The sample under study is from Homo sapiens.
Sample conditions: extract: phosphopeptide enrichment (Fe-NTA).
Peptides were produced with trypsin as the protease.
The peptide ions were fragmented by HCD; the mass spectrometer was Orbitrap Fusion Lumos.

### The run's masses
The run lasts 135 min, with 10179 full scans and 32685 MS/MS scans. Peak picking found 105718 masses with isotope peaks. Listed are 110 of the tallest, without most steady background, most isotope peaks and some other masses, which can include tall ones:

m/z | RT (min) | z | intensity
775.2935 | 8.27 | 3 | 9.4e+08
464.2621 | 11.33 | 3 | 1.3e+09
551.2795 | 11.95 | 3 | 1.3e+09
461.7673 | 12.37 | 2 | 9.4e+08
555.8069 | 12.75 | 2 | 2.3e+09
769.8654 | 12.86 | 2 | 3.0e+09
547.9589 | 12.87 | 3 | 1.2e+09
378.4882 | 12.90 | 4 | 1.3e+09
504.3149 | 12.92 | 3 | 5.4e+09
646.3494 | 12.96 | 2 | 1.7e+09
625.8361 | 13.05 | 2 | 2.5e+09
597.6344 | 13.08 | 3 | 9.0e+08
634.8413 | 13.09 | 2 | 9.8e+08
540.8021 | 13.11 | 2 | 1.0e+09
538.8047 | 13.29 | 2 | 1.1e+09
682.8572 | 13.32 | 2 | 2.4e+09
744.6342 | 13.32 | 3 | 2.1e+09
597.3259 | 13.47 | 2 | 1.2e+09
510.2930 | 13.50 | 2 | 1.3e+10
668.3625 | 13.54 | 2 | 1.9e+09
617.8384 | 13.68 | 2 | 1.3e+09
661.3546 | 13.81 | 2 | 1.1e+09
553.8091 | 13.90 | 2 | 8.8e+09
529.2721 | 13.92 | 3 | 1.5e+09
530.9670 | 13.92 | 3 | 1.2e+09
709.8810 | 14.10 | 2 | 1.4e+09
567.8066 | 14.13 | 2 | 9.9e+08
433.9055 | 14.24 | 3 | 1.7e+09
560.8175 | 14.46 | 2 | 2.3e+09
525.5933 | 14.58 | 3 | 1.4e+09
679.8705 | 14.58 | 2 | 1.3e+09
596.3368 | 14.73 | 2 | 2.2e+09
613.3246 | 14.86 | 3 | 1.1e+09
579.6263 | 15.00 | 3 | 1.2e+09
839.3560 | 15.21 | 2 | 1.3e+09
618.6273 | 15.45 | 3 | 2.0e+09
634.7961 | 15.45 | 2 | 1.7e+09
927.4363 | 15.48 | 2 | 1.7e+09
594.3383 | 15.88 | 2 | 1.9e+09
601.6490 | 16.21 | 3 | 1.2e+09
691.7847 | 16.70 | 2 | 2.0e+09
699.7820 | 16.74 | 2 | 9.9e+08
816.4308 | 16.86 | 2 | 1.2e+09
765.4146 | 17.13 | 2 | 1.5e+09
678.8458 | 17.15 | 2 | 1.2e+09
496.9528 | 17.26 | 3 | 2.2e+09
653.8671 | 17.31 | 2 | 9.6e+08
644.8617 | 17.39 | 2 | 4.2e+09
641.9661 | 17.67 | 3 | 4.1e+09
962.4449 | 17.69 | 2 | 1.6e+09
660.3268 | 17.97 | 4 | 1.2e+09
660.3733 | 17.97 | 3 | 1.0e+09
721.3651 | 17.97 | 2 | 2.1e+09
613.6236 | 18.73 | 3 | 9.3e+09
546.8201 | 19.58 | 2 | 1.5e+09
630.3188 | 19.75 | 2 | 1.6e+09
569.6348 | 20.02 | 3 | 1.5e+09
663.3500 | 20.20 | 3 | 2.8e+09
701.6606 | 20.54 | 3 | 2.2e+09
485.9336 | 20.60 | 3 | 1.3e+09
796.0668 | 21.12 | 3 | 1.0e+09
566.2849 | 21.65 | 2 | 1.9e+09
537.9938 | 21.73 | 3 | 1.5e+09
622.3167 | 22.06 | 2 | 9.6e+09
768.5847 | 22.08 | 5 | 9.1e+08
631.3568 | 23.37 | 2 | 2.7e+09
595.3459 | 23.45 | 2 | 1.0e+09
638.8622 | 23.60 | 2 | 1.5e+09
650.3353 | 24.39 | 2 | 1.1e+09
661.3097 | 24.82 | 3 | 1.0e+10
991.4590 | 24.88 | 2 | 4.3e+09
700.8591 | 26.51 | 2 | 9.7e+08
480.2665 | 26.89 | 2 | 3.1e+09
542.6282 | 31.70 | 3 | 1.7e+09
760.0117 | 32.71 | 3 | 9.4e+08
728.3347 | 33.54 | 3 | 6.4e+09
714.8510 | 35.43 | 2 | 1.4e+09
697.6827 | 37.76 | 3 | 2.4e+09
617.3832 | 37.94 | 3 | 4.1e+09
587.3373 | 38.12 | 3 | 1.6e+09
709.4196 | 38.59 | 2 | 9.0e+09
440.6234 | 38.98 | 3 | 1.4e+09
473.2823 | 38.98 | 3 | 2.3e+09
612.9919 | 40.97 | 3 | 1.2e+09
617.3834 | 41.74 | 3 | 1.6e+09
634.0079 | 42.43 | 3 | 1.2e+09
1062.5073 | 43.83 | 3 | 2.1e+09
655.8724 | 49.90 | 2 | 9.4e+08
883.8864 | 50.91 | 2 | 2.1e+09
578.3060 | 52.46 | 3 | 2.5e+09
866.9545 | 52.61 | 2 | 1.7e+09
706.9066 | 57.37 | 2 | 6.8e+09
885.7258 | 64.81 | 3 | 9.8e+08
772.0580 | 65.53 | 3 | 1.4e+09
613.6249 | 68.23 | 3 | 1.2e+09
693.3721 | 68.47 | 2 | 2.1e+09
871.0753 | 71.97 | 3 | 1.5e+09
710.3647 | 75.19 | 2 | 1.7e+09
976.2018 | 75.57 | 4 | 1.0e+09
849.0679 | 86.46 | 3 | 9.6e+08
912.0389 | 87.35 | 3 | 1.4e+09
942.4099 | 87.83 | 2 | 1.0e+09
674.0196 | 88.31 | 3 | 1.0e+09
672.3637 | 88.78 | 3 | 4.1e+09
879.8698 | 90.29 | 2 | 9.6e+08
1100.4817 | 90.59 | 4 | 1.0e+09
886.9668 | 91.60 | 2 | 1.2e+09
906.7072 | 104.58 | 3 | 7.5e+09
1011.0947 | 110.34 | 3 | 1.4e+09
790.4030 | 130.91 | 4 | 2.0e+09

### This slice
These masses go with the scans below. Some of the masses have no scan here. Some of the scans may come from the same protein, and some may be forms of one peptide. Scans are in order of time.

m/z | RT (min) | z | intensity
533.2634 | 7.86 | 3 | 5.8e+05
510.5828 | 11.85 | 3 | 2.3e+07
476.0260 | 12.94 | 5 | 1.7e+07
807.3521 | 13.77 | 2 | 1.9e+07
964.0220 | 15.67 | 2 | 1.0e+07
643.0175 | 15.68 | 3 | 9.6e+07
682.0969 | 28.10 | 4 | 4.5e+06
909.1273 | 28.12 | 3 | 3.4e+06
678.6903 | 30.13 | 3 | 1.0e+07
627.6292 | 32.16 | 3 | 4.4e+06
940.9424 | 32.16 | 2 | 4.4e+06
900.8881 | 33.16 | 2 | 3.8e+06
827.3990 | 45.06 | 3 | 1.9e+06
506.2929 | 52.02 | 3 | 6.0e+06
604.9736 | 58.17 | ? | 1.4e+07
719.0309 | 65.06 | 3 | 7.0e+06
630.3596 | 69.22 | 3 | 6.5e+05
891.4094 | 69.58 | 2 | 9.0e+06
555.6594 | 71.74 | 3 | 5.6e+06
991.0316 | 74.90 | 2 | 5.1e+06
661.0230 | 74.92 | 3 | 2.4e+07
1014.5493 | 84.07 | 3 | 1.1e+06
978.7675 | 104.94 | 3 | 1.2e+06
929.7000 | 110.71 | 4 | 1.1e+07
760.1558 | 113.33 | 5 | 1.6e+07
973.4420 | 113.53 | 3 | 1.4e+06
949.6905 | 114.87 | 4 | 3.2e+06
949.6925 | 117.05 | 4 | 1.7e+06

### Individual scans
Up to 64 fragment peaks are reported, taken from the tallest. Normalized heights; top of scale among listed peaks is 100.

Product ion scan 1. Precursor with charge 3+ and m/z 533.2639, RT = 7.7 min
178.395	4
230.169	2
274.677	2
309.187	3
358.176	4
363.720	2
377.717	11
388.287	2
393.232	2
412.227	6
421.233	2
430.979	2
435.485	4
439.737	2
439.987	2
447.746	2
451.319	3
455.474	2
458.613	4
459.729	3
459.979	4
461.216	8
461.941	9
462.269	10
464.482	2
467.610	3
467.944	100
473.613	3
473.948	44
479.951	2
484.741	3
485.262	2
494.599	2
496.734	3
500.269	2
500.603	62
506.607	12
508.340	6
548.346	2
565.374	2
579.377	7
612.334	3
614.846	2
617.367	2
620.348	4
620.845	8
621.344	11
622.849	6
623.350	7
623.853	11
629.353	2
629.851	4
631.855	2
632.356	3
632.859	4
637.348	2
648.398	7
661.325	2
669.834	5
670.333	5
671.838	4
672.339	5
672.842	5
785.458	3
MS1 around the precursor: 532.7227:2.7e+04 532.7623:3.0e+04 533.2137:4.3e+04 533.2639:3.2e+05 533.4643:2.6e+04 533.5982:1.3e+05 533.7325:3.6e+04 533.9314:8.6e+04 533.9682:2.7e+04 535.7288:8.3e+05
Peptide matches:
1) [TMTpro]-SRS[Phospho]HS[Phospho]AGK[TMTpro]: highly likely
Fragment matches: [(500.603, "precursor-98^3"), (377.717, "b4-98^2"), (461.216, "b5-98^2"), (648.398, "y4-98"), (579.377, "y3"), (508.340, "y2"), (358.176, "b3^2"), (309.187, "b3-98^2"), (785.458, "y5-98"), (451.319, "y1"), (496.734, "b6-98^2"), (274.677, "b2^2"), (617.367, "b3-98"), (548.346, "b2"), (393.232, "y5-98^2")]

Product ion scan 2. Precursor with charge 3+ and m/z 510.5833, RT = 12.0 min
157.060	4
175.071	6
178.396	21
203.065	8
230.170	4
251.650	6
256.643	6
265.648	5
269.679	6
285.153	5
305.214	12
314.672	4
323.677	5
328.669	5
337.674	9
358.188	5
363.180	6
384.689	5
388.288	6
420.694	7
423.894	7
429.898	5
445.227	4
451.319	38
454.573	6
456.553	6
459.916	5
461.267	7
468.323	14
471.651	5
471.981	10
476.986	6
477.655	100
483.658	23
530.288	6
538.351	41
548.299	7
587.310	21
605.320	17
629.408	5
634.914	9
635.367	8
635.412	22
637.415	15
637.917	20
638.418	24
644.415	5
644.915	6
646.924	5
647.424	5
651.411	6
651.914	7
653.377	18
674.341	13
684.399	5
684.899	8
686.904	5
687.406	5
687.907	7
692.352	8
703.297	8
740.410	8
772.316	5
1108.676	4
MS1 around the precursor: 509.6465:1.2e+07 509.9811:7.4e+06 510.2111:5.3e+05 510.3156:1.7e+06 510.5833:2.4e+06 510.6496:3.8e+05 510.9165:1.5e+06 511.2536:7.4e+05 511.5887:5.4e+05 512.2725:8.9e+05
Peptide matches:
1) [TMTpro]-SS[Phospho]SGSSDSK[TMTpro]: about even
2) [TMTpro]-S[Phospho]SSGSSDSK[TMTpro]: less likely
3) [TMTpro]-SSS[Phospho]GSSDSK[TMTpro]: less likely
The site of the modification is ambiguous.
Fragment matches (top candidate): [(538.351, "y2"), (451.319, "y1"), (653.377, "y3"), (605.320, "b4-98"), (305.214, "cleaved tag"), (635.367, "y3-18"), (692.352, "b5-98"), (740.410, "y4"), (703.297, "b4"), (548.299, "b3-98"), (461.267, "b2-98"), (269.679, "y2^2"), (772.316, "b5-18")]

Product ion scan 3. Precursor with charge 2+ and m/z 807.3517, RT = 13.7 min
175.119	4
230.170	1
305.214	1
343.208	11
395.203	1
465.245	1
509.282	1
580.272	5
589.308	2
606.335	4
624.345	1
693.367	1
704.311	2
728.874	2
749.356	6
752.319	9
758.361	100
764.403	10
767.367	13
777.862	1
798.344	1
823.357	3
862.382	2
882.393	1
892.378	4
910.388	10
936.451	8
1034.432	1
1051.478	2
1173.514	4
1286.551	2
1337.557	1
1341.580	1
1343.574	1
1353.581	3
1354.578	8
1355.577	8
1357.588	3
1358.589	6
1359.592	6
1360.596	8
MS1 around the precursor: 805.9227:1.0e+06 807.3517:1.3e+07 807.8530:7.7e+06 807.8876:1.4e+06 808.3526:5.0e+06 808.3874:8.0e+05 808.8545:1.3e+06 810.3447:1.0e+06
Peptide matches:
1) [TMTpro]-C[Carbamidomethyl]DGDASPPS[Phospho]PAR: almost certain
Fragment matches: [(758.361, "precursor-98^2"), (343.208, "y3"), (764.403, "y8-98"), (910.388, "b6"), (752.319, "b4"), (936.451, "y10-98"), (580.272, "b2"), (1173.514, "b9-98"), (606.335, "y6-98"), (892.378, "b6-18"), (175.119, "y1"), (823.357, "b5"), (704.311, "y6"), (1051.478, "y11-98"), (862.382, "y8"), (882.393, "a6"), (465.245, "b1"), (693.367, "y7-98"), (509.282, "y5-98"), (1034.432, "y10"), (798.344, "precursor-18^2"), (305.214, "cleaved tag")]

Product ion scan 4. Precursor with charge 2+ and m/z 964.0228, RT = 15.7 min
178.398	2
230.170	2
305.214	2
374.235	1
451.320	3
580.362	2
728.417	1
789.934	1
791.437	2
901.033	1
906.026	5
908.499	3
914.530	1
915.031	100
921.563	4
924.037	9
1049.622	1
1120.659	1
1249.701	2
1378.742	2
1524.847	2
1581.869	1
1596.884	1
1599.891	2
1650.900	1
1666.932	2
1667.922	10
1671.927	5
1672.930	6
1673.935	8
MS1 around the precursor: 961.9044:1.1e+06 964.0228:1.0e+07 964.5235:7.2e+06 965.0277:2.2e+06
Peptide matches:
1) [TMTpro]-S[Phospho]K[TMTpro]DQAEEK[TMTpro]: almost certain
Fragment matches: [(915.031, "precursor-98^2"), (921.563, "b3-98"), (908.499, "y5"), (451.320, "y1"), (1378.742, "b7-98"), (305.214, "cleaved tag"), (1249.701, "b6-98"), (580.362, "y2"), (1049.622, "b4-98"), (728.417, "y7^2"), (1120.659, "b5-98")]

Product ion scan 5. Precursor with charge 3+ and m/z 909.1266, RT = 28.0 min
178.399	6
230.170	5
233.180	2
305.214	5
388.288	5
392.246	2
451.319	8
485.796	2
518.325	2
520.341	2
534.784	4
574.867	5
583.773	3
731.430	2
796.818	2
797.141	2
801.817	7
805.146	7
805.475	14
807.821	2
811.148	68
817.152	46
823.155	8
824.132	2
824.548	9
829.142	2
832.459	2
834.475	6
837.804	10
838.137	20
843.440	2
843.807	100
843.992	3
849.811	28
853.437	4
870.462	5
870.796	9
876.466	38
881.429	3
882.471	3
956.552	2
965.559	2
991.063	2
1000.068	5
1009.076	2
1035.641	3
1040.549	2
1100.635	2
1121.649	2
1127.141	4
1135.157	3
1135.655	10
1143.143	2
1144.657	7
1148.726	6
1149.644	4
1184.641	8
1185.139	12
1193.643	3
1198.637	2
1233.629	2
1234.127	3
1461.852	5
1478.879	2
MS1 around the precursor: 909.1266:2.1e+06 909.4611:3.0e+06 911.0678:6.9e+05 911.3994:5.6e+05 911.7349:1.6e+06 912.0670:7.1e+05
Peptide matches:
1) [TMTpro]-SK[TMTpro]PNLPSES[Phospho]RS[Phospho]RS[Phospho]K[TMTpro]: highly likely
Fragment matches: [(876.466, "precursor-98^3"), (824.548, "b2"), (451.319, "y1"), (1148.726, "b5"), (305.214, "cleaved tag"), (1461.852, "b8"), (574.867, "b5^2"), (583.773, "y6-98^2"), (1035.641, "b4"), (843.992, "b10-98^2"), (392.246, "b1"), (731.430, "b8^2"), (843.440, "y4-98"), (520.341, "y2-98"), (518.325, "b4^2")]

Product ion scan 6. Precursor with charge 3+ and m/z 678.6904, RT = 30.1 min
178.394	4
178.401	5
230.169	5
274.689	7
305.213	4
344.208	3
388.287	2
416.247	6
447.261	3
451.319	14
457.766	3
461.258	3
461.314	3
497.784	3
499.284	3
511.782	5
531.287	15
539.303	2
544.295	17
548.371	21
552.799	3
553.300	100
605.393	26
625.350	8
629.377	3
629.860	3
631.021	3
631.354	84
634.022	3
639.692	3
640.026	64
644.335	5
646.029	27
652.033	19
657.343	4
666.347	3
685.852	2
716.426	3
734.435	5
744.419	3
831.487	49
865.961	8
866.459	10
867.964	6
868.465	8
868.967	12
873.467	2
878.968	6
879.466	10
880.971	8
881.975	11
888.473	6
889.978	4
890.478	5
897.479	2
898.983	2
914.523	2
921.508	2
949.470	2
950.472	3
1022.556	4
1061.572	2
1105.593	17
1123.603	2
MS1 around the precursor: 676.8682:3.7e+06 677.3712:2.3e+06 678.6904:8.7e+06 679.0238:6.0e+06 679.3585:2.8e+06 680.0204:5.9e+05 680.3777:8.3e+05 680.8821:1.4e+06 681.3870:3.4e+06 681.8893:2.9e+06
Peptide matches:
1) [TMTpro]-RPESFTT[Phospho]PEGPK[TMTpro]: almost certain
Fragment matches: [(553.300, "b7-98^2"), (831.487, "y5"), (646.029, "precursor-98^3"), (605.393, "y3"), (548.371, "y2"), (1105.593, "b7-98"), (451.319, "y1"), (274.689, "y2^2"), (416.247, "y5^2"), (734.435, "y4"), (511.782, "b6^2"), (1022.556, "b6"), (305.213, "cleaved tag"), (344.208, "b3^2"), (461.258, "b5^2"), (461.314, "b1"), (457.766, "y6-98^2"), (716.426, "y4-18"), (666.347, "b9-98^2"), (914.523, "y6-98"), (921.508, "b5")]

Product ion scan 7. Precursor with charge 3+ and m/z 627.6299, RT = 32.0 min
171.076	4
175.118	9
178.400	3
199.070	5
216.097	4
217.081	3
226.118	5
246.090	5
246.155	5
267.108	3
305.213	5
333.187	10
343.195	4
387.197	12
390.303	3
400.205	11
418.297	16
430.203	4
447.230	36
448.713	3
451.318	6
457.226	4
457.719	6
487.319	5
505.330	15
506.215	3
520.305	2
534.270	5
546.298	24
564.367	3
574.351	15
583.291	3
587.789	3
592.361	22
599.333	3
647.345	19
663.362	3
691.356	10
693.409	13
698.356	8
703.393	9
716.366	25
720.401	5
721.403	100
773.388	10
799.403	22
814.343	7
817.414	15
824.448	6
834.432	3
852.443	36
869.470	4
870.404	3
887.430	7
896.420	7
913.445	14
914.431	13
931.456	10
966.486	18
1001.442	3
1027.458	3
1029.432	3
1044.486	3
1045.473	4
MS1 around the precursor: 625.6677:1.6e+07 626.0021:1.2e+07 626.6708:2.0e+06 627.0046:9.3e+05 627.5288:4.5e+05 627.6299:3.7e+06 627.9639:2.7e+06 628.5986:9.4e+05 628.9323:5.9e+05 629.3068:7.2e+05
Peptide matches:
1) [TMTpro]-LSSEMNTS[Phospho]TVNSAR: almost certain
Fragment matches: [(721.403, "b4"), (852.443, "b5"), (447.230, "y4"), (716.366, "y7-98"), (546.298, "y5"), (592.361, "b3"), (647.345, "y6"), (966.486, "b6"), (418.297, "b1"), (505.330, "b2"), (574.351, "b3-18"), (817.414, "y8-98"), (693.409, "a4"), (333.187, "y3"), (931.456, "y9-98"), (703.393, "b4-18"), (175.118, "y1"), (814.343, "y7"), (824.448, "a5"), (305.213, "cleaved tag"), (246.155, "y2"), (487.319, "b2-18"), (246.090, "int. MN"), (199.070, "int. SE-18"), (430.203, "y4-17"), (216.097, "int. NT"), (217.081, "int. SE"), (834.432, "b5-18"), (506.215, "y9-18^2"), (564.367, "a3"), (1029.432, "y9"), (390.303, "a1")]

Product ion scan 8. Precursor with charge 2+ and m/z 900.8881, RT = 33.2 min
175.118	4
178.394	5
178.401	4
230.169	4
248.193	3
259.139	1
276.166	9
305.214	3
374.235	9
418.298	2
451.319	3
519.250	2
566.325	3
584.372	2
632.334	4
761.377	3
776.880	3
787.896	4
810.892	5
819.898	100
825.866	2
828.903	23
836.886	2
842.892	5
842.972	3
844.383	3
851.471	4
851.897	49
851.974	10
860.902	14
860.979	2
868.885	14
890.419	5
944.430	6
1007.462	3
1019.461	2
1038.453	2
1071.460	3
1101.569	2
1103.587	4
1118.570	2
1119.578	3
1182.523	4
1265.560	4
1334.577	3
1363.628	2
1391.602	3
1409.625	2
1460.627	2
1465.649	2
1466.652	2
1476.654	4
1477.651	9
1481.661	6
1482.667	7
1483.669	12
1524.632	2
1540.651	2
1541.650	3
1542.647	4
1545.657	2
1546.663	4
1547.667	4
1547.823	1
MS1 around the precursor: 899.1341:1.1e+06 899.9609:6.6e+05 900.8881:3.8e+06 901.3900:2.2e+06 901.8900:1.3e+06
Peptide matches:
1) [TMTpro]-S[Phospho]M[Oxidation]YEEEINETR: almost certain
Fragment matches: [(851.897, "precursor-98^2"), (868.885, "precursor-64^2"), (276.166, "y2"), (890.419, "y7"), (632.334, "y5"), (1265.560, "y10-64"), (1182.523, "y9"), (175.118, "y1"), (305.214, "cleaved tag"), (761.377, "y6"), (1071.460, "b6-98"), (1019.461, "y8"), (519.250, "y4"), (259.139, "y2-17")]

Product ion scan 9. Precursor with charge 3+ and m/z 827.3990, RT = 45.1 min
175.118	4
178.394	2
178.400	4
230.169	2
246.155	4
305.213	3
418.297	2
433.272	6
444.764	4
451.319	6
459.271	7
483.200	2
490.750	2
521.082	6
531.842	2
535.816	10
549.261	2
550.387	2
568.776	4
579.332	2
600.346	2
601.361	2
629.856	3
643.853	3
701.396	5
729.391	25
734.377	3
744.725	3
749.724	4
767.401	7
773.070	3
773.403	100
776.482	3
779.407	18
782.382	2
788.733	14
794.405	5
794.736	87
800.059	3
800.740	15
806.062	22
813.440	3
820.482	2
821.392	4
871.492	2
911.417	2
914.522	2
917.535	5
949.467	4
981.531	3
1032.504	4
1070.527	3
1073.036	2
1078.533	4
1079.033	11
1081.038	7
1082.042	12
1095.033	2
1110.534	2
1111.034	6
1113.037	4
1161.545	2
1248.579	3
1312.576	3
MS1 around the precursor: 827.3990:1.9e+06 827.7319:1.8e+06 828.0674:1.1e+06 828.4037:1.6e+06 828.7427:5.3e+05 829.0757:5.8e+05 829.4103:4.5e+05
Compared with scan 7, the neutral mass is about 599.31 Da heavier. The peaks in common include that scan's b1, y1 and y2.
Peptide matches:
1) [TMTpro]-LENARLS[Phospho]SEM[Oxidation]NTSTVNSAR: almost certain
Fragment matches: [(794.736, "precursor-98^3"), (806.062, "precursor-64^3"), (535.816, "b7-98^2"), (821.392, "precursor-18^3"), (246.155, "y2"), (949.467, "y9"), (175.118, "y1"), (444.764, "b5^2"), (1032.504, "y10-64"), (1248.579, "y12-64"), (734.377, "y7"), (305.213, "cleaved tag"), (643.853, "b9-98^2"), (1312.576, "y12"), (418.297, "b1"), (579.332, "b8-98^2"), (1161.545, "y11-64"), (871.492, "b5-17")]

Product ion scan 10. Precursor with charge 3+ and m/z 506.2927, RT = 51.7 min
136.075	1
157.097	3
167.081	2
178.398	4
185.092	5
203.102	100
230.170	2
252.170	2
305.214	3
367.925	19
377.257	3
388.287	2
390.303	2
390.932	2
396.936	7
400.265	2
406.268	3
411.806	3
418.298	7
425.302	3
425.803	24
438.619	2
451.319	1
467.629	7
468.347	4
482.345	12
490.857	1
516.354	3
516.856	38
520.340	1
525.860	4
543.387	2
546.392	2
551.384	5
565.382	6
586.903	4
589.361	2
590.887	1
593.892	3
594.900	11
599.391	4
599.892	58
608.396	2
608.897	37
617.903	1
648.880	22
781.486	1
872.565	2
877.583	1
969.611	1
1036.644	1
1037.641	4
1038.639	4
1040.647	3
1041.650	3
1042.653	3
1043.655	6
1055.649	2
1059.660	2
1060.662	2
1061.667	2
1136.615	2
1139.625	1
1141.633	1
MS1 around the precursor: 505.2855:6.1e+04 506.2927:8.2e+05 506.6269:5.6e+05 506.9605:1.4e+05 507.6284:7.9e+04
Peptide matches:
1) [TMTpro]-LK[TMTpro]LS[Phospho]PSPS: highly likely
Fragment matches: [(203.102, "y2"), (516.856, "b4-98^2"), (608.897, "b6-98^2"), (425.803, "b2^2"), (648.880, "b6-18^2"), (482.345, "b3^2"), (418.298, "b1"), (565.382, "b5-98^2"), (185.092, "y2-18"), (305.214, "cleaved tag"), (390.303, "a1"), (546.392, "int. K[TMTpro]L")]

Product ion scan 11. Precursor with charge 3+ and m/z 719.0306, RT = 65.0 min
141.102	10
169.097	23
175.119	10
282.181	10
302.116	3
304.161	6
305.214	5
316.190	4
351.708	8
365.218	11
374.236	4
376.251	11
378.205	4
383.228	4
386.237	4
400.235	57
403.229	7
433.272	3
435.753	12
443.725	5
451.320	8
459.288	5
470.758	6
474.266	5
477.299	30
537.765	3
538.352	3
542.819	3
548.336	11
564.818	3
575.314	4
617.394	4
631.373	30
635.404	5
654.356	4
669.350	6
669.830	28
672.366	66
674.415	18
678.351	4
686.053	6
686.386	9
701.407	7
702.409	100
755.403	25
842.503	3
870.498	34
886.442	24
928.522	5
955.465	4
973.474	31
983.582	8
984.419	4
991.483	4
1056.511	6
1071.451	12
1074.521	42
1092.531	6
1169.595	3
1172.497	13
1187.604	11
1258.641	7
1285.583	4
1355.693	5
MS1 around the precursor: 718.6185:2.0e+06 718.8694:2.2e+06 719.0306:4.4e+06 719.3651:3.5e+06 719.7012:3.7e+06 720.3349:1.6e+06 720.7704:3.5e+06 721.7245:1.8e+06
Peptide matches:
1) [TMTpro]-ATPGAPALTSMT[Phospho]PTAVER: almost certain
Fragment matches: [(702.409, "b5"), (672.366, "y6"), (1074.521, "y10-98"), (870.498, "b7"), (973.474, "y9-98"), (631.373, "b4"), (477.299, "b2"), (755.403, "y7-98"), (886.442, "y8-98"), (169.097, "int. AP"), (674.415, "a5"), (1172.497, "y10"), (1071.451, "y9"), (1187.604, "y11-98"), (376.251, "b1"), (141.102, "int. AP-28"), (175.119, "y1"), (282.181, "int. PAL"), (983.582, "b8"), (403.229, "y3"), (1258.641, "y12-98"), (304.161, "y2"), (474.266, "y4"), (443.725, "y8-98^2"), (459.288, "b2-18"), (1355.693, "y13-98"), (305.214, "cleaved tag"), (984.419, "y8"), (575.314, "y5"), (678.351, "y13-98^2"), (383.228, "int. PALT"), (654.356, "y6-18"), (378.205, "y7-98^2"), (1285.583, "y11"), (537.765, "y10-98^2"), (842.503, "a7")]

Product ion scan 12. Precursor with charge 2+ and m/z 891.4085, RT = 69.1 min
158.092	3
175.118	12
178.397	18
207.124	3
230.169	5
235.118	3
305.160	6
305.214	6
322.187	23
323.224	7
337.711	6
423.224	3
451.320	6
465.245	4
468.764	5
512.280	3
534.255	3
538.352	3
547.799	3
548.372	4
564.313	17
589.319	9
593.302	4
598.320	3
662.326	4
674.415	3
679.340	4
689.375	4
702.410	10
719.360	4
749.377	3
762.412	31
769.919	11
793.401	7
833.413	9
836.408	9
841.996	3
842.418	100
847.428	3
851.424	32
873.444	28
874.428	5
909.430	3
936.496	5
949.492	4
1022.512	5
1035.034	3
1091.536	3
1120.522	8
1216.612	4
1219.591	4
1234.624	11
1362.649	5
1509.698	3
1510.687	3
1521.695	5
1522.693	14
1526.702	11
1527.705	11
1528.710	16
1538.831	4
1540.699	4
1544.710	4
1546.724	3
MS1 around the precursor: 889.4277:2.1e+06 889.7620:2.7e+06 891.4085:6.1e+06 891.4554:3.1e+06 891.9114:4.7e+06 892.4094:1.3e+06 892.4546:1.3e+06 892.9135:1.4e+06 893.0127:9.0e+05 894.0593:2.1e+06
Peptide matches:
1) [TMTpro]-C[Carbamidomethyl]QS[Phospho]LTEDLEFR: almost certain
Fragment matches: [(842.418, "precursor-98^2"), (322.187, "y2"), (564.313, "y4"), (175.118, "y1"), (1120.522, "b7-98"), (305.160, "y2-17"), (305.214, "cleaved tag"), (1022.512, "y8"), (1362.649, "b9-98"), (593.302, "b2"), (1219.591, "y10-98"), (679.340, "y5"), (465.245, "b1"), (662.326, "b3-98"), (909.430, "y7"), (1091.536, "y9-98"), (158.092, "y1-17")]

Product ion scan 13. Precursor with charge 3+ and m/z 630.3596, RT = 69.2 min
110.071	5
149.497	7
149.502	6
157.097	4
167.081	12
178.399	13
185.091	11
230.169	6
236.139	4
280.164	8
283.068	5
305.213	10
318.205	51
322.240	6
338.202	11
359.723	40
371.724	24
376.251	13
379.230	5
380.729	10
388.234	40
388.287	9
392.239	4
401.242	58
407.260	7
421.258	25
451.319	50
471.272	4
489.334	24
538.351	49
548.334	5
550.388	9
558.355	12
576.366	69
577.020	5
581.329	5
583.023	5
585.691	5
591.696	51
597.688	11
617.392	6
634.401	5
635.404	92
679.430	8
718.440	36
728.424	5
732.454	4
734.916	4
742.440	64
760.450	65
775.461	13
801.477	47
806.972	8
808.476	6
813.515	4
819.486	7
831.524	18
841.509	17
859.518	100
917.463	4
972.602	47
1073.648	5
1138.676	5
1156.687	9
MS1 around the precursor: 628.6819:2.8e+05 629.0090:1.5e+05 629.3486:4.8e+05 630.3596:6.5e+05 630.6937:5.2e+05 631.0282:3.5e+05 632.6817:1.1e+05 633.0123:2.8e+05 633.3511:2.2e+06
Peptide matches:
1) [TMTpro]-ALSPSVLTT[Phospho]PSK[TMTpro]: almost certain
Fragment matches: [(859.518, "b6"), (635.404, "y3"), (576.366, "b3"), (760.450, "b5"), (742.440, "b5-18"), (318.205, "y3^2"), (451.319, "y1"), (538.351, "y2"), (972.602, "b7"), (359.723, "y4-98^2"), (718.440, "y4-98"), (489.334, "b2"), (831.524, "a6"), (841.509, "b6-18"), (376.251, "b1"), (558.355, "b3-18"), (167.081, "int. SP-18"), (185.091, "int. SP"), (305.213, "cleaved tag"), (1156.687, "b9-98"), (819.486, "y5-98"), (617.392, "y3-18"), (283.068, "int. TT[Phospho]"), (1073.648, "b8"), (732.454, "a5"), (157.097, "int. SP-28"), (917.463, "y5")]

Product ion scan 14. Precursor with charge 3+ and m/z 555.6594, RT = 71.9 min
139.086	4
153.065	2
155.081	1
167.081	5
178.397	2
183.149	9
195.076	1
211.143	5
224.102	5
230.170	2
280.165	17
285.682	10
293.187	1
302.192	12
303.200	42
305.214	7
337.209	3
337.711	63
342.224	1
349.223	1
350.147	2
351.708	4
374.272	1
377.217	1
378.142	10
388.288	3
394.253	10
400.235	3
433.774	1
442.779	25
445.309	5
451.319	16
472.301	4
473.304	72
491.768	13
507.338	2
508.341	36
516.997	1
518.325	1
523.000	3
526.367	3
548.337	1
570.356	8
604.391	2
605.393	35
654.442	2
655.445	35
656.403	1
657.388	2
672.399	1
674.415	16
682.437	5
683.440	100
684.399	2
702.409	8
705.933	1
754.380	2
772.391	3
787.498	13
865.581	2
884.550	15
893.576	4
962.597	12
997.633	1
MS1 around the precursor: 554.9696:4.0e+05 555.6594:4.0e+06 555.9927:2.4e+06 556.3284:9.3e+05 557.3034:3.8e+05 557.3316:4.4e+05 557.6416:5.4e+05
Peptide matches:
1) [TMTpro]-PAPLPLS[Phospho]PGK[TMTpro]: highly likely
Fragment matches: [(683.440, "b4"), (473.304, "b2"), (337.711, "y4-98^2"), (303.200, "y3^2"), (508.341, "y2"), (655.445, "a4"), (605.393, "y3"), (442.779, "y6-98^2"), (674.415, "y4-98"), (451.319, "y1"), (884.550, "y6-98"), (787.498, "y5-98"), (491.768, "y6^2"), (962.597, "b7-98"), (394.253, "y5-98^2"), (378.142, "int. PLS[Phospho]"), (183.149, "int. PL-28"), (570.356, "b3"), (305.214, "cleaved tag"), (211.143, "int. PL"), (445.309, "a2"), (893.576, "b6"), (523.000, "precursor-98^3"), (772.391, "y4"), (865.581, "a6"), (754.380, "y4-18"), (997.633, "y7-98"), (374.272, "a1"), (155.081, "int. PG")]

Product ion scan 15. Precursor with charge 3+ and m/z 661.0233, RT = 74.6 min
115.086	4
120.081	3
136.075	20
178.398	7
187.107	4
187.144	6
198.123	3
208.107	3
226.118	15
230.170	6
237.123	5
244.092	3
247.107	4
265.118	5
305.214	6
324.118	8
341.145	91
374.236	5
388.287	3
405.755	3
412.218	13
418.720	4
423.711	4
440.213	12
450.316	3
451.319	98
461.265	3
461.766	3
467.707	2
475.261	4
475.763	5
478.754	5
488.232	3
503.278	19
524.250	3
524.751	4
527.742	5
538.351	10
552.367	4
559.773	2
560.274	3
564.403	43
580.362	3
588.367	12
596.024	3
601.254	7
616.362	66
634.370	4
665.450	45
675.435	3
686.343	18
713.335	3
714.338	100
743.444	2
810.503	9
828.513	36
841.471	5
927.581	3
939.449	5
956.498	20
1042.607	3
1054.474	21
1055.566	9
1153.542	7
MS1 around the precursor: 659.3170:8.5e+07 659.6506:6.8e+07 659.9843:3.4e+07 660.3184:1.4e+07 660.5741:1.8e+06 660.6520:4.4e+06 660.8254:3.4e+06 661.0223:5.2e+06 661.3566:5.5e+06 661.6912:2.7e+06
Peptide matches:
1) [TMTpro]-S[Phospho]ELPQDVYTIK[TMTpro]: almost certain
Fragment matches: [(714.338, "b3"), (451.319, "y1"), (341.145, "int. PQD"), (616.362, "b3-98"), (665.450, "y3"), (564.403, "y2"), (828.513, "y4"), (1054.474, "b6"), (956.498, "b6-98"), (136.075, "imm Y"), (503.278, "b2-98"), (686.343, "a3"), (226.118, "int. PQ"), (440.213, "int. PQDV"), (1055.566, "b7-98"), (810.503, "y4-18"), (1153.542, "b7"), (601.254, "b2"), (305.214, "cleaved tag"), (265.118, "int. YT"), (237.123, "int. YT-28"), (841.471, "b5-98"), (939.449, "b5"), (634.370, "y8^2"), (247.107, "int. YT-18"), (1042.607, "y6"), (244.092, "int. QD"), (405.755, "y4-18^2"), (927.581, "y5"), (198.123, "int. PQ-28")]

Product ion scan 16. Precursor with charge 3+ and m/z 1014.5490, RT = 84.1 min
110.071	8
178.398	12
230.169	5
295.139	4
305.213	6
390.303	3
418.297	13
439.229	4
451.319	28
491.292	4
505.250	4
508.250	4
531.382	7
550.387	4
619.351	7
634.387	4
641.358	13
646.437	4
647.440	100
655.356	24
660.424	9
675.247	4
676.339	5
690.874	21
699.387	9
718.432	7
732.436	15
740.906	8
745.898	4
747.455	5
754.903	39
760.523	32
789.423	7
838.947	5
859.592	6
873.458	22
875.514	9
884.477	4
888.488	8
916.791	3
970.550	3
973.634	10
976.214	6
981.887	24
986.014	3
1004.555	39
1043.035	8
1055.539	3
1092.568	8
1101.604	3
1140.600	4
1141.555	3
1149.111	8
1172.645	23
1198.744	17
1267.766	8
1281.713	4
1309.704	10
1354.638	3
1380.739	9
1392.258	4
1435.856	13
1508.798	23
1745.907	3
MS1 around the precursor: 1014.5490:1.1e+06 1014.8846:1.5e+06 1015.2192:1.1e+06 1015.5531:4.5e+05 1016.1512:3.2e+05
Peptide matches:
1) [TMTpro]-LLESQEPAHAQPAS[Phospho]PQNVLPVK[TMTpro]: almost certain
Fragment matches: [(647.440, "y3"), (754.903, "b11^2"), (1004.555, "b6"), (760.523, "y4"), (451.319, "y1"), (655.356, "b9^2"), (981.887, "precursor-98^3"), (1172.645, "b8"), (1508.798, "b11"), (873.458, "b14-98^2"), (690.874, "b10^2"), (1198.744, "y8"), (418.297, "b1"), (1435.856, "y11-98"), (1309.704, "b9"), (973.634, "y6"), (1380.739, "b10"), (660.424, "b3"), (875.514, "b5"), (1092.568, "b18-98^2"), (1267.766, "y9-98"), (1149.111, "b19-98^2"), (1043.035, "b17-98^2"), (110.071, "imm H"), (718.432, "y11-98^2"), (531.382, "b2"), (859.592, "y5"), (305.213, "cleaved tag"), (838.947, "b13^2"), (747.455, "b4"), (505.250, "int. PAHAQ"), (745.898, "b11-18^2"), (550.387, "y2"), (439.229, "int. PQNV"), (634.387, "y9-98^2"), (675.247, "int. PAS[Phospho]PQN"), (1281.713, "a9"), (986.014, "b16-98^2"), (1745.907, "b14-98"), (1141.555, "b18^2"), (390.303, "a1"), (1101.604, "b7"), (970.550, "y16-98^2")]

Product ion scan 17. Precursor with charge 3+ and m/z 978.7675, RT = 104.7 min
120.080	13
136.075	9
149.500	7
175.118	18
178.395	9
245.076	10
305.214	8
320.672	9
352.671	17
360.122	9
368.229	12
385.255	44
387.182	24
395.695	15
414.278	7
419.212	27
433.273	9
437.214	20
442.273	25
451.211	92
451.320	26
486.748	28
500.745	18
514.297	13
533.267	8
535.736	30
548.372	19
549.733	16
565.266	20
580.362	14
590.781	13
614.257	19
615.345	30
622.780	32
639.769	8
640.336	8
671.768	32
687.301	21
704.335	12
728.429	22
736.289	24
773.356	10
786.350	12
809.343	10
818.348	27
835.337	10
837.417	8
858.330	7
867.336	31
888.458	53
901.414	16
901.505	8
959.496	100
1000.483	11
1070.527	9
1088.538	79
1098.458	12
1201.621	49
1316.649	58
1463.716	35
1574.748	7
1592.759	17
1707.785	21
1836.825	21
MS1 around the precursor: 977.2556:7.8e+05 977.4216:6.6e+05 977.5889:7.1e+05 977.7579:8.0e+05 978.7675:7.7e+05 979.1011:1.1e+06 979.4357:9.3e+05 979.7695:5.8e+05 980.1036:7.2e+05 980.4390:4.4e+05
Peptide matches:
1) [TMTpro]-HM[Oxidation]DS[Phospho]QVEDEFDLEAC[Carbamidomethyl]LTEPLR: almost certain
Fragment matches: [(959.496, "y8"), (451.211, "b5-98^2"), (1088.538, "y9"), (1316.649, "y11"), (888.458, "y7"), (1201.621, "y10"), (385.255, "y3"), (1463.716, "y12"), (622.780, "b8-98^2"), (671.768, "b8^2"), (867.336, "b11^2"), (615.345, "y5"), (818.348, "b11-98^2"), (442.273, "b1"), (736.289, "b9^2"), (387.182, "b4-98^2"), (728.429, "y6"), (687.301, "b9-98^2"), (1707.785, "y14"), (1836.825, "y15"), (565.266, "b7-98^2"), (614.257, "b7^2"), (175.118, "y1"), (500.745, "b6-98^2"), (352.671, "b3^2"), (1592.759, "y13"), (549.733, "b6^2"), (901.414, "b5-98"), (514.297, "y4"), (120.080, "imm F"), (704.335, "b3"), (1098.458, "b6"), (368.229, "y3-17"), (1000.483, "b6-98"), (245.076, "int. ED"), (773.356, "b4-98"), (1070.527, "y9-18"), (640.336, "b3-64"), (305.214, "cleaved tag"), (414.278, "a1"), (1574.748, "y13-18"), (858.330, "b11-18^2")]

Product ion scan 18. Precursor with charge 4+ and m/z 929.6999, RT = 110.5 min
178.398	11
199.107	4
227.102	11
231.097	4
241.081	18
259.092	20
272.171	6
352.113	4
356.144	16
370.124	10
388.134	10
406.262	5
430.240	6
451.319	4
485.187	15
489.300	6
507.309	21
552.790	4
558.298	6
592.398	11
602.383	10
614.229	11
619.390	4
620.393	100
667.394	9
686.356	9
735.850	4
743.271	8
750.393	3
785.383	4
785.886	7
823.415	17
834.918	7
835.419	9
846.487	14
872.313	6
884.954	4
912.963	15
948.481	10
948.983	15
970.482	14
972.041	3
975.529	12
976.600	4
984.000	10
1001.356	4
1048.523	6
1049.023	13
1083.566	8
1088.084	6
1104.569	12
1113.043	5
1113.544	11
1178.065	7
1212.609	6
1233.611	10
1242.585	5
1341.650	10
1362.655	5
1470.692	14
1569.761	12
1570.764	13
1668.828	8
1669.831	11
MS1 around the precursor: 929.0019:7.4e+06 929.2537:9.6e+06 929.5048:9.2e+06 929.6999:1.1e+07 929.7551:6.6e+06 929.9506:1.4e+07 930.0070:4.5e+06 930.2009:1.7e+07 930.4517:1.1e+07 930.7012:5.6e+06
Peptide matches:
1) [TMTpro]-TTIPEEEEEEEEAAGVVVEEELFHQQGTPR: almost certain
Fragment matches: [(620.393, "b3"), (507.309, "b2"), (259.092, "int. EE"), (241.081, "int. EE-18"), (823.415, "y7"), (356.144, "int. PEE"), (485.187, "int. PEEE"), (948.983, "y17^2 isotope"), (912.963, "y16^2"), (1470.692, "y12"), (970.482, "y8"), (846.487, "b5"), (1049.023, "y19^2 isotope"), (1570.764, "y13 isotope"), (1104.569, "b7"), (975.529, "b6"), (1569.761, "y13"), (592.398, "a3"), (614.229, "int. PEEEE"), (227.102, "int. PE"), (1113.544, "y20^2 isotope"), (1669.831, "y14 isotope"), (948.481, "y17^2"), (1341.650, "y11"), (388.134, "int. EEE"), (602.383, "b3-18"), (1233.611, "b8"), (370.124, "int. EEE-18"), (984.000, "y18^2"), (835.419, "y14^2 isotope"), (686.356, "y6"), (743.271, "int. PEEEEE"), (1668.828, "y14"), (1083.566, "y9"), (834.918, "y14^2"), (785.886, "y13^2 isotope"), (1212.609, "y10"), (272.171, "y2"), (489.300, "b2-18"), (430.240, "y4"), (1048.523, "y19^2"), (558.298, "y5"), (406.262, "b1"), (1362.655, "b9"), (1113.043, "y20^2"), (785.383, "y13^2"), (199.107, "int. TP"), (735.850, "y12^2"), (231.097, "int. EE-28")]

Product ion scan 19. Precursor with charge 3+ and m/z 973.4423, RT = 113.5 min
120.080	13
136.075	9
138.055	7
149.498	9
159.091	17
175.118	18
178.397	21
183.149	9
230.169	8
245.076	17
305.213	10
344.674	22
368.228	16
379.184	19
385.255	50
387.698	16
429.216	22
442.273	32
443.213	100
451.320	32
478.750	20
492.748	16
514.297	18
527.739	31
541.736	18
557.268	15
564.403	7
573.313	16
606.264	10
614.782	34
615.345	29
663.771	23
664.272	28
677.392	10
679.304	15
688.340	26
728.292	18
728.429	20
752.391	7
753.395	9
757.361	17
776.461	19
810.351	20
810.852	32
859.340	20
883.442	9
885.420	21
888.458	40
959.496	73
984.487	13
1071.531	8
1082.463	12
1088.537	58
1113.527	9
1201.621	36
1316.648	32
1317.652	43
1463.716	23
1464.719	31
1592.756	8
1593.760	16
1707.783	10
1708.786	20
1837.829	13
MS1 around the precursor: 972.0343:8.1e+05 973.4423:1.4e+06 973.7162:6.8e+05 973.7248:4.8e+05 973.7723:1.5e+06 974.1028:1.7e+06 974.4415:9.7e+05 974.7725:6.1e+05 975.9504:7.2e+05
Relative to scan 17, the neutral mass is about 15.98 Da lighter. Shared peaks include that scan's y7, y8, y9, y10, y11, y12, y13 and y14. Shifted by that mass, divided by the ion's charge: scan 17's b3^2 to 344.674, b6 to 1082.463, b6^2 to 541.736, b8^2 to 663.771, b9^2 to 728.292.
Peptide matches:
1) [TMTpro]-HMDS[Phospho]QVEDEFDLEAC[Carbamidomethyl]LTEPLR: highly likely
Fragment matches: [(443.213, "b5-98^2"), (959.496, "y8"), (1088.537, "y9"), (385.255, "y3"), (1317.652, "y11 isotope"), (888.458, "y7"), (1201.621, "y10"), (614.782, "b8-98^2"), (810.852, "b11-98^2 isotope"), (442.273, "b1"), (1316.648, "y11"), (1464.719, "y12 isotope"), (615.345, "y5"), (664.272, "b8^2 isotope"), (688.340, "b3"), (663.771, "b8^2"), (1463.716, "y12"), (344.674, "b3^2"), (885.420, "b5-98"), (810.351, "b11-98^2"), (1708.786, "y14 isotope"), (859.340, "b11^2"), (728.429, "y6"), (379.184, "b4-98^2"), (728.292, "b9^2"), (541.736, "b6^2"), (175.118, "y1"), (514.297, "y4"), (245.076, "int. ED"), (757.361, "b4-98"), (368.228, "y3-17"), (573.313, "b2"), (492.748, "b6-98^2"), (557.268, "b7-98^2"), (679.304, "b9-98^2"), (984.487, "b6-98"), (120.080, "imm F"), (1082.463, "b6"), (1707.783, "y14"), (305.213, "cleaved tag"), (1113.527, "b7-98"), (1592.756, "y13")]

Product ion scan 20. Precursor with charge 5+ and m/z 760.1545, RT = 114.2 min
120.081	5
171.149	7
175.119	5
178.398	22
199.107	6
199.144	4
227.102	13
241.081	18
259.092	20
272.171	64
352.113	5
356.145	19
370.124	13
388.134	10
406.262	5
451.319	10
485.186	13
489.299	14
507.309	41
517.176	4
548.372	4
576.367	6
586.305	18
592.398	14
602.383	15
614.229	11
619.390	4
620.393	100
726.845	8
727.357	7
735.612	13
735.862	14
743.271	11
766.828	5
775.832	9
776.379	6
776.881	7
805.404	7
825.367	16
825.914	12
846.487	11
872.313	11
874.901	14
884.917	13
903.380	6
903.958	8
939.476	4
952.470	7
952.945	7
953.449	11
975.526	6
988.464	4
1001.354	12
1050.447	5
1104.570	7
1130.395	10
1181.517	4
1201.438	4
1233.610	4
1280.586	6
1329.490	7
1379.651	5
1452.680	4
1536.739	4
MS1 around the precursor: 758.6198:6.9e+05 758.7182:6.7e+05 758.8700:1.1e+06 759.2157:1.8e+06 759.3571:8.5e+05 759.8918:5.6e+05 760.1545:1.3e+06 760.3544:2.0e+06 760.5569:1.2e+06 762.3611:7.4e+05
Peptide matches:
1) [TMTpro]-TTIPEEEEEEEEAAGVVVEEELFHQQGT[Phospho]PR picked at isotope +1: almost certain
Fragment matches: [(620.393, "b3"), (272.171, "y2"), (507.309, "b2"), (259.092, "int. EE"), (356.145, "int. PEE"), (241.081, "int. EE-18"), (825.367, "y13^2"), (602.383, "b3-18"), (592.398, "a3"), (874.901, "y14^2"), (489.299, "b2-18"), (227.102, "int. PE"), (370.124, "int. EEE-18"), (485.186, "int. PEEE"), (825.914, "y14-98^2"), (846.487, "b5"), (743.271, "int. PEEEEE"), (953.449, "y16^2 isotope"), (614.229, "int. PEEEE"), (388.134, "int. EEE"), (775.832, "y12^2"), (903.958, "y16-98^2"), (726.845, "y12-98^2"), (1104.570, "b7"), (171.149, "int. VV-28"), (952.470, "y8-98"), (776.881, "y13-98^2 isotope"), (952.945, "y16^2"), (805.404, "y7-98"), (975.526, "b6"), (903.380, "y7"), (776.379, "y13-98^2"), (199.107, "int. PE-28"), (120.081, "imm F"), (175.119, "y1"), (406.262, "b1"), (1050.447, "y8"), (766.828, "y12-18^2"), (988.464, "y17^2"), (199.144, "int. VV"), (1452.680, "y12-98"), (939.476, "y17-98^2"), (517.176, "int. EEEE"), (1233.610, "b8")]

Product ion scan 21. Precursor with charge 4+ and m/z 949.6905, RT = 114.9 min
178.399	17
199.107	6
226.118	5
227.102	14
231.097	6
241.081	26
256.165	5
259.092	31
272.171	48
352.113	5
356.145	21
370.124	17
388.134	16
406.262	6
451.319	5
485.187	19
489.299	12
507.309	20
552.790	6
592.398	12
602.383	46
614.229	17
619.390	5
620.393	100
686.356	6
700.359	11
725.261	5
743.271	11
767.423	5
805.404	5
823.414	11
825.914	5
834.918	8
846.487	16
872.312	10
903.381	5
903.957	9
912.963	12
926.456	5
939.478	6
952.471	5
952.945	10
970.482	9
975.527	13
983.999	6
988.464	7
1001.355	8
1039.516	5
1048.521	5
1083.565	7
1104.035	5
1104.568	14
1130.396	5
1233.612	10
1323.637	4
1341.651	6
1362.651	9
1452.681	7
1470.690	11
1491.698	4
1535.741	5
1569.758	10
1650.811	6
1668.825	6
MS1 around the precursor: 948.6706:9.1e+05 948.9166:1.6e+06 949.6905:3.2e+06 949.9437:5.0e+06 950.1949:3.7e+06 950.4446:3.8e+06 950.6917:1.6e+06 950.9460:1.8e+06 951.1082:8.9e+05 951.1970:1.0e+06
Compared with scan 18, the neutral mass is about 79.96 Da heavier. Shared peaks include that scan's b2, b3, b5, b6, b7, b8, b9 and y2. Moved by the same mass, divided by the ion's charge: that scan's y7 to 903.381, y16^2 to 952.945, y17^2 to 988.464.
Peptide matches:
1) [TMTpro]-TTIPEEEEEEEEAAGVVVEEELFHQQGT[Phospho]PR: almost certain
Fragment matches: [(620.393, "b3"), (272.171, "y2"), (602.383, "b3-18"), (259.092, "int. EE"), (241.081, "int. EE-18"), (356.145, "int. PEE"), (507.309, "b2"), (485.187, "int. PEEE"), (370.124, "int. EEE-18"), (614.229, "int. PEEEE"), (846.487, "b5"), (388.134, "int. EEE"), (227.102, "int. PE"), (1104.568, "b7"), (975.527, "b6"), (489.299, "b2-18"), (592.398, "a3"), (743.271, "int. PEEEEE"), (1233.612, "b8"), (952.945, "y16^2"), (903.957, "y16-98^2"), (1362.651, "b9"), (1452.681, "y12-98"), (988.464, "y17^2"), (406.262, "b1"), (231.097, "int. EE-28"), (939.478, "y17-98^2"), (199.107, "int. PE-28"), (1650.811, "y14-98"), (1039.516, "y19-98^2"), (952.471, "y8-98"), (1104.035, "y20-98^2"), (256.165, "int. GVV"), (903.381, "y7"), (805.404, "y7-98"), (825.914, "y14-98^2"), (1491.698, "b10"), (1323.637, "y11-98")]

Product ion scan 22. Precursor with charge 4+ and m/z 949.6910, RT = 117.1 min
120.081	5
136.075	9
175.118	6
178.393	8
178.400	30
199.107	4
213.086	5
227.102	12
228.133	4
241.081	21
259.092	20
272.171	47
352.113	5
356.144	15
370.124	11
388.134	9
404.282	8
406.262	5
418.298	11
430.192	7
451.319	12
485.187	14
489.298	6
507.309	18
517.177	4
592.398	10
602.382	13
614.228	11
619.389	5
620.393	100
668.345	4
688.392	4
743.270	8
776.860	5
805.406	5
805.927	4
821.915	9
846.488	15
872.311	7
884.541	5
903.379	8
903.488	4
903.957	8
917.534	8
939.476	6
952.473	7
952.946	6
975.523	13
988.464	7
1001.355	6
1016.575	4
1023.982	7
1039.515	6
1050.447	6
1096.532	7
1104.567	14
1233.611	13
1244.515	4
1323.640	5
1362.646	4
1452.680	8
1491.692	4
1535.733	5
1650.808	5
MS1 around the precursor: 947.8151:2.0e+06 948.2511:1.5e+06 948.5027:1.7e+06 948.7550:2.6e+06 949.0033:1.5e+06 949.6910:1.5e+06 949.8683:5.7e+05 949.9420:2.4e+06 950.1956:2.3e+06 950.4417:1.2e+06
Same precursor as scan 21, but 2 min later. The peaks in common include scan 21's b7, b8, b9, b10, y2, y7, y16^2 and y17^2.
Peptide matches:
1) [TMTpro]-TTIPEEEEEEEEAAGVVVEEELFHQQGT[Phospho]PR: almost certain
Fragment matches: [(620.393, "b3"), (272.171, "y2"), (241.081, "int. EE-18"), (259.092, "int. EE"), (507.309, "b2"), (846.488, "b5"), (356.144, "int. PEE"), (485.187, "int. PEEE"), (1104.567, "b7"), (975.523, "b6"), (1233.611, "b8"), (602.382, "b3-18"), (227.102, "int. PE"), (614.228, "int. PEEEE"), (370.124, "int. EEE-18"), (592.398, "a3"), (388.134, "int. EEE"), (903.379, "y7"), (903.957, "y16-98^2"), (1452.680, "y12-98"), (743.270, "int. PEEEEE"), (1023.982, "y18^2"), (988.464, "y17^2"), (952.473, "y8-98"), (939.476, "y17-98^2"), (1039.515, "y19-98^2"), (1050.447, "y8"), (952.946, "y16^2"), (175.118, "y1"), (489.298, "b2-18"), (1323.640, "y11-98"), (406.262, "b1"), (1650.808, "y14-98"), (805.406, "y7-98"), (120.081, "imm F"), (1362.646, "b9"), (1491.692, "b10"), (199.107, "int. PE-28"), (228.133, "int. AGV"), (668.345, "y6-98"), (517.177, "int. EEEE")]

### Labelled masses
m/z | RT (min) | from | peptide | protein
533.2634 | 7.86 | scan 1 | [TMTpro]-SRS[Phospho]HS[Phospho]AGK[TMTpro] | SRSF4
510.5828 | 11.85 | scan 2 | [TMTpro]-SS[Phospho]SGSSDSK[TMTpro] (site uncertain) | SLBP
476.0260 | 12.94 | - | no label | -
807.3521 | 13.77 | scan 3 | [TMTpro]-C[Carbamidomethyl]DGDASPPS[Phospho]PAR | SLBP
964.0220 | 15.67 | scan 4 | [TMTpro]-S[Phospho]K[TMTpro]DQAEEK[TMTpro] | SRSF4
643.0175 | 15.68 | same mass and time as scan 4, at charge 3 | [TMTpro]-S[Phospho]K[TMTpro]DQAEEK[TMTpro] | SRSF4
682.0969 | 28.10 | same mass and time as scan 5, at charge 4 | [TMTpro]-SK[TMTpro]PNLPSES[Phospho]RS[Phospho]RS[Phospho]K[TMTpro] | SRSF4
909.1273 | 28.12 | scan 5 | [TMTpro]-SK[TMTpro]PNLPSES[Phospho]RS[Phospho]RS[Phospho]K[TMTpro] | SRSF4
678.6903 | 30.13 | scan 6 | [TMTpro]-RPESFTT[Phospho]PEGPK[TMTpro] | SLBP
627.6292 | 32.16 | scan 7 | [TMTpro]-LSSEMNTS[Phospho]TVNSAR | LMNB1
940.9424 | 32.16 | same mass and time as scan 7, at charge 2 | [TMTpro]-LSSEMNTS[Phospho]TVNSAR | LMNB1
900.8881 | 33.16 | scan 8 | [TMTpro]-S[Phospho]M[Oxidation]YEEEINETR | LMNB1
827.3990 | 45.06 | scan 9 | [TMTpro]-LENARLS[Phospho]SEM[Oxidation]NTSTVNSAR | LMNB1
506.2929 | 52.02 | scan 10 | [TMTpro]-LK[TMTpro]LS[Phospho]PSPS | LMNB1 (or a close relative)
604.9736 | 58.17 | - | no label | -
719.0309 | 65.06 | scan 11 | [TMTpro]-ATPGAPALTSMT[Phospho]PTAVER | HIRA
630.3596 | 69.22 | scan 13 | [TMTpro]-ALSPSVLTT[Phospho]PSK[TMTpro] | HIRA
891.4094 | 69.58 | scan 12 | [TMTpro]-C[Carbamidomethyl]QS[Phospho]LTEDLEFR | LMNB1
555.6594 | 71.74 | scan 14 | [TMTpro]-PAPLPLS[Phospho]PGK[TMTpro] | -
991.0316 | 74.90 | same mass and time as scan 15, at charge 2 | [TMTpro]-S[Phospho]ELPQDVYTIK[TMTpro] | PPP2R5D
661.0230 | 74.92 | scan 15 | [TMTpro]-S[Phospho]ELPQDVYTIK[TMTpro] | PPP2R5D
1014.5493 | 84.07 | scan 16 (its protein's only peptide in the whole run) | [TMTpro]-LLESQEPAHAQPAS[Phospho]PQNVLPVK[TMTpro] | UBE3B (rests on one peptide)
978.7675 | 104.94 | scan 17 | [TMTpro]-HM[Oxidation]DS[Phospho]QVEDEFDLEAC[Carbamidomethyl]LTEPLR | SLBP
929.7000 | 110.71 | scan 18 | [TMTpro]-TTIPEEEEEEEEAAGVVVEEELFHQQGTPR | LMNB1
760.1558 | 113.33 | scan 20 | [TMTpro]-TTIPEEEEEEEEAAGVVVEEELFHQQGT[Phospho]PR picked at isotope +1 | LMNB1
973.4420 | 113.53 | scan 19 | [TMTpro]-HMDS[Phospho]QVEDEFDLEAC[Carbamidomethyl]LTEPLR | SLBP
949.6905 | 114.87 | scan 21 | [TMTpro]-TTIPEEEEEEEEAAGVVVEEELFHQQGT[Phospho]PR | LMNB1
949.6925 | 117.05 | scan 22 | [TMTpro]-TTIPEEEEEEEEAAGVVVEEELFHQQGT[Phospho]PR | LMNB1

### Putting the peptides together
- Scans 1, 4 and 5: 3 peptides of Serine/arginine-rich splicing factor 4 (SRSF4, Q08170). These scans cover residues 257-264, 269-276 and 450-463 of its 494 residues.
- Scans 2, 3, 6, 17 and 19: 4 peptides of Histone RNA hairpin-binding protein (SLBP, Q14493). These scans cover residues 15-26, 56-67, 110-118 and 244-264 of its 270 residues.
- Scans 7, 8, 9, 10, 12, 18, 20, 21 and 22: 6 peptides of Lamin-B1 (LMNB1, P20700). These scans cover residues 198-208, 210-220, 272-290, 388-395 and 548-577 of its 586 residues. 1 of the peptides could also come from a close relative.
- Scans 11 and 13: 2 peptides of Protein HIRA (HIRA, P54198). These scans cover residues 547-558 and 575-592 of its 1017 residues.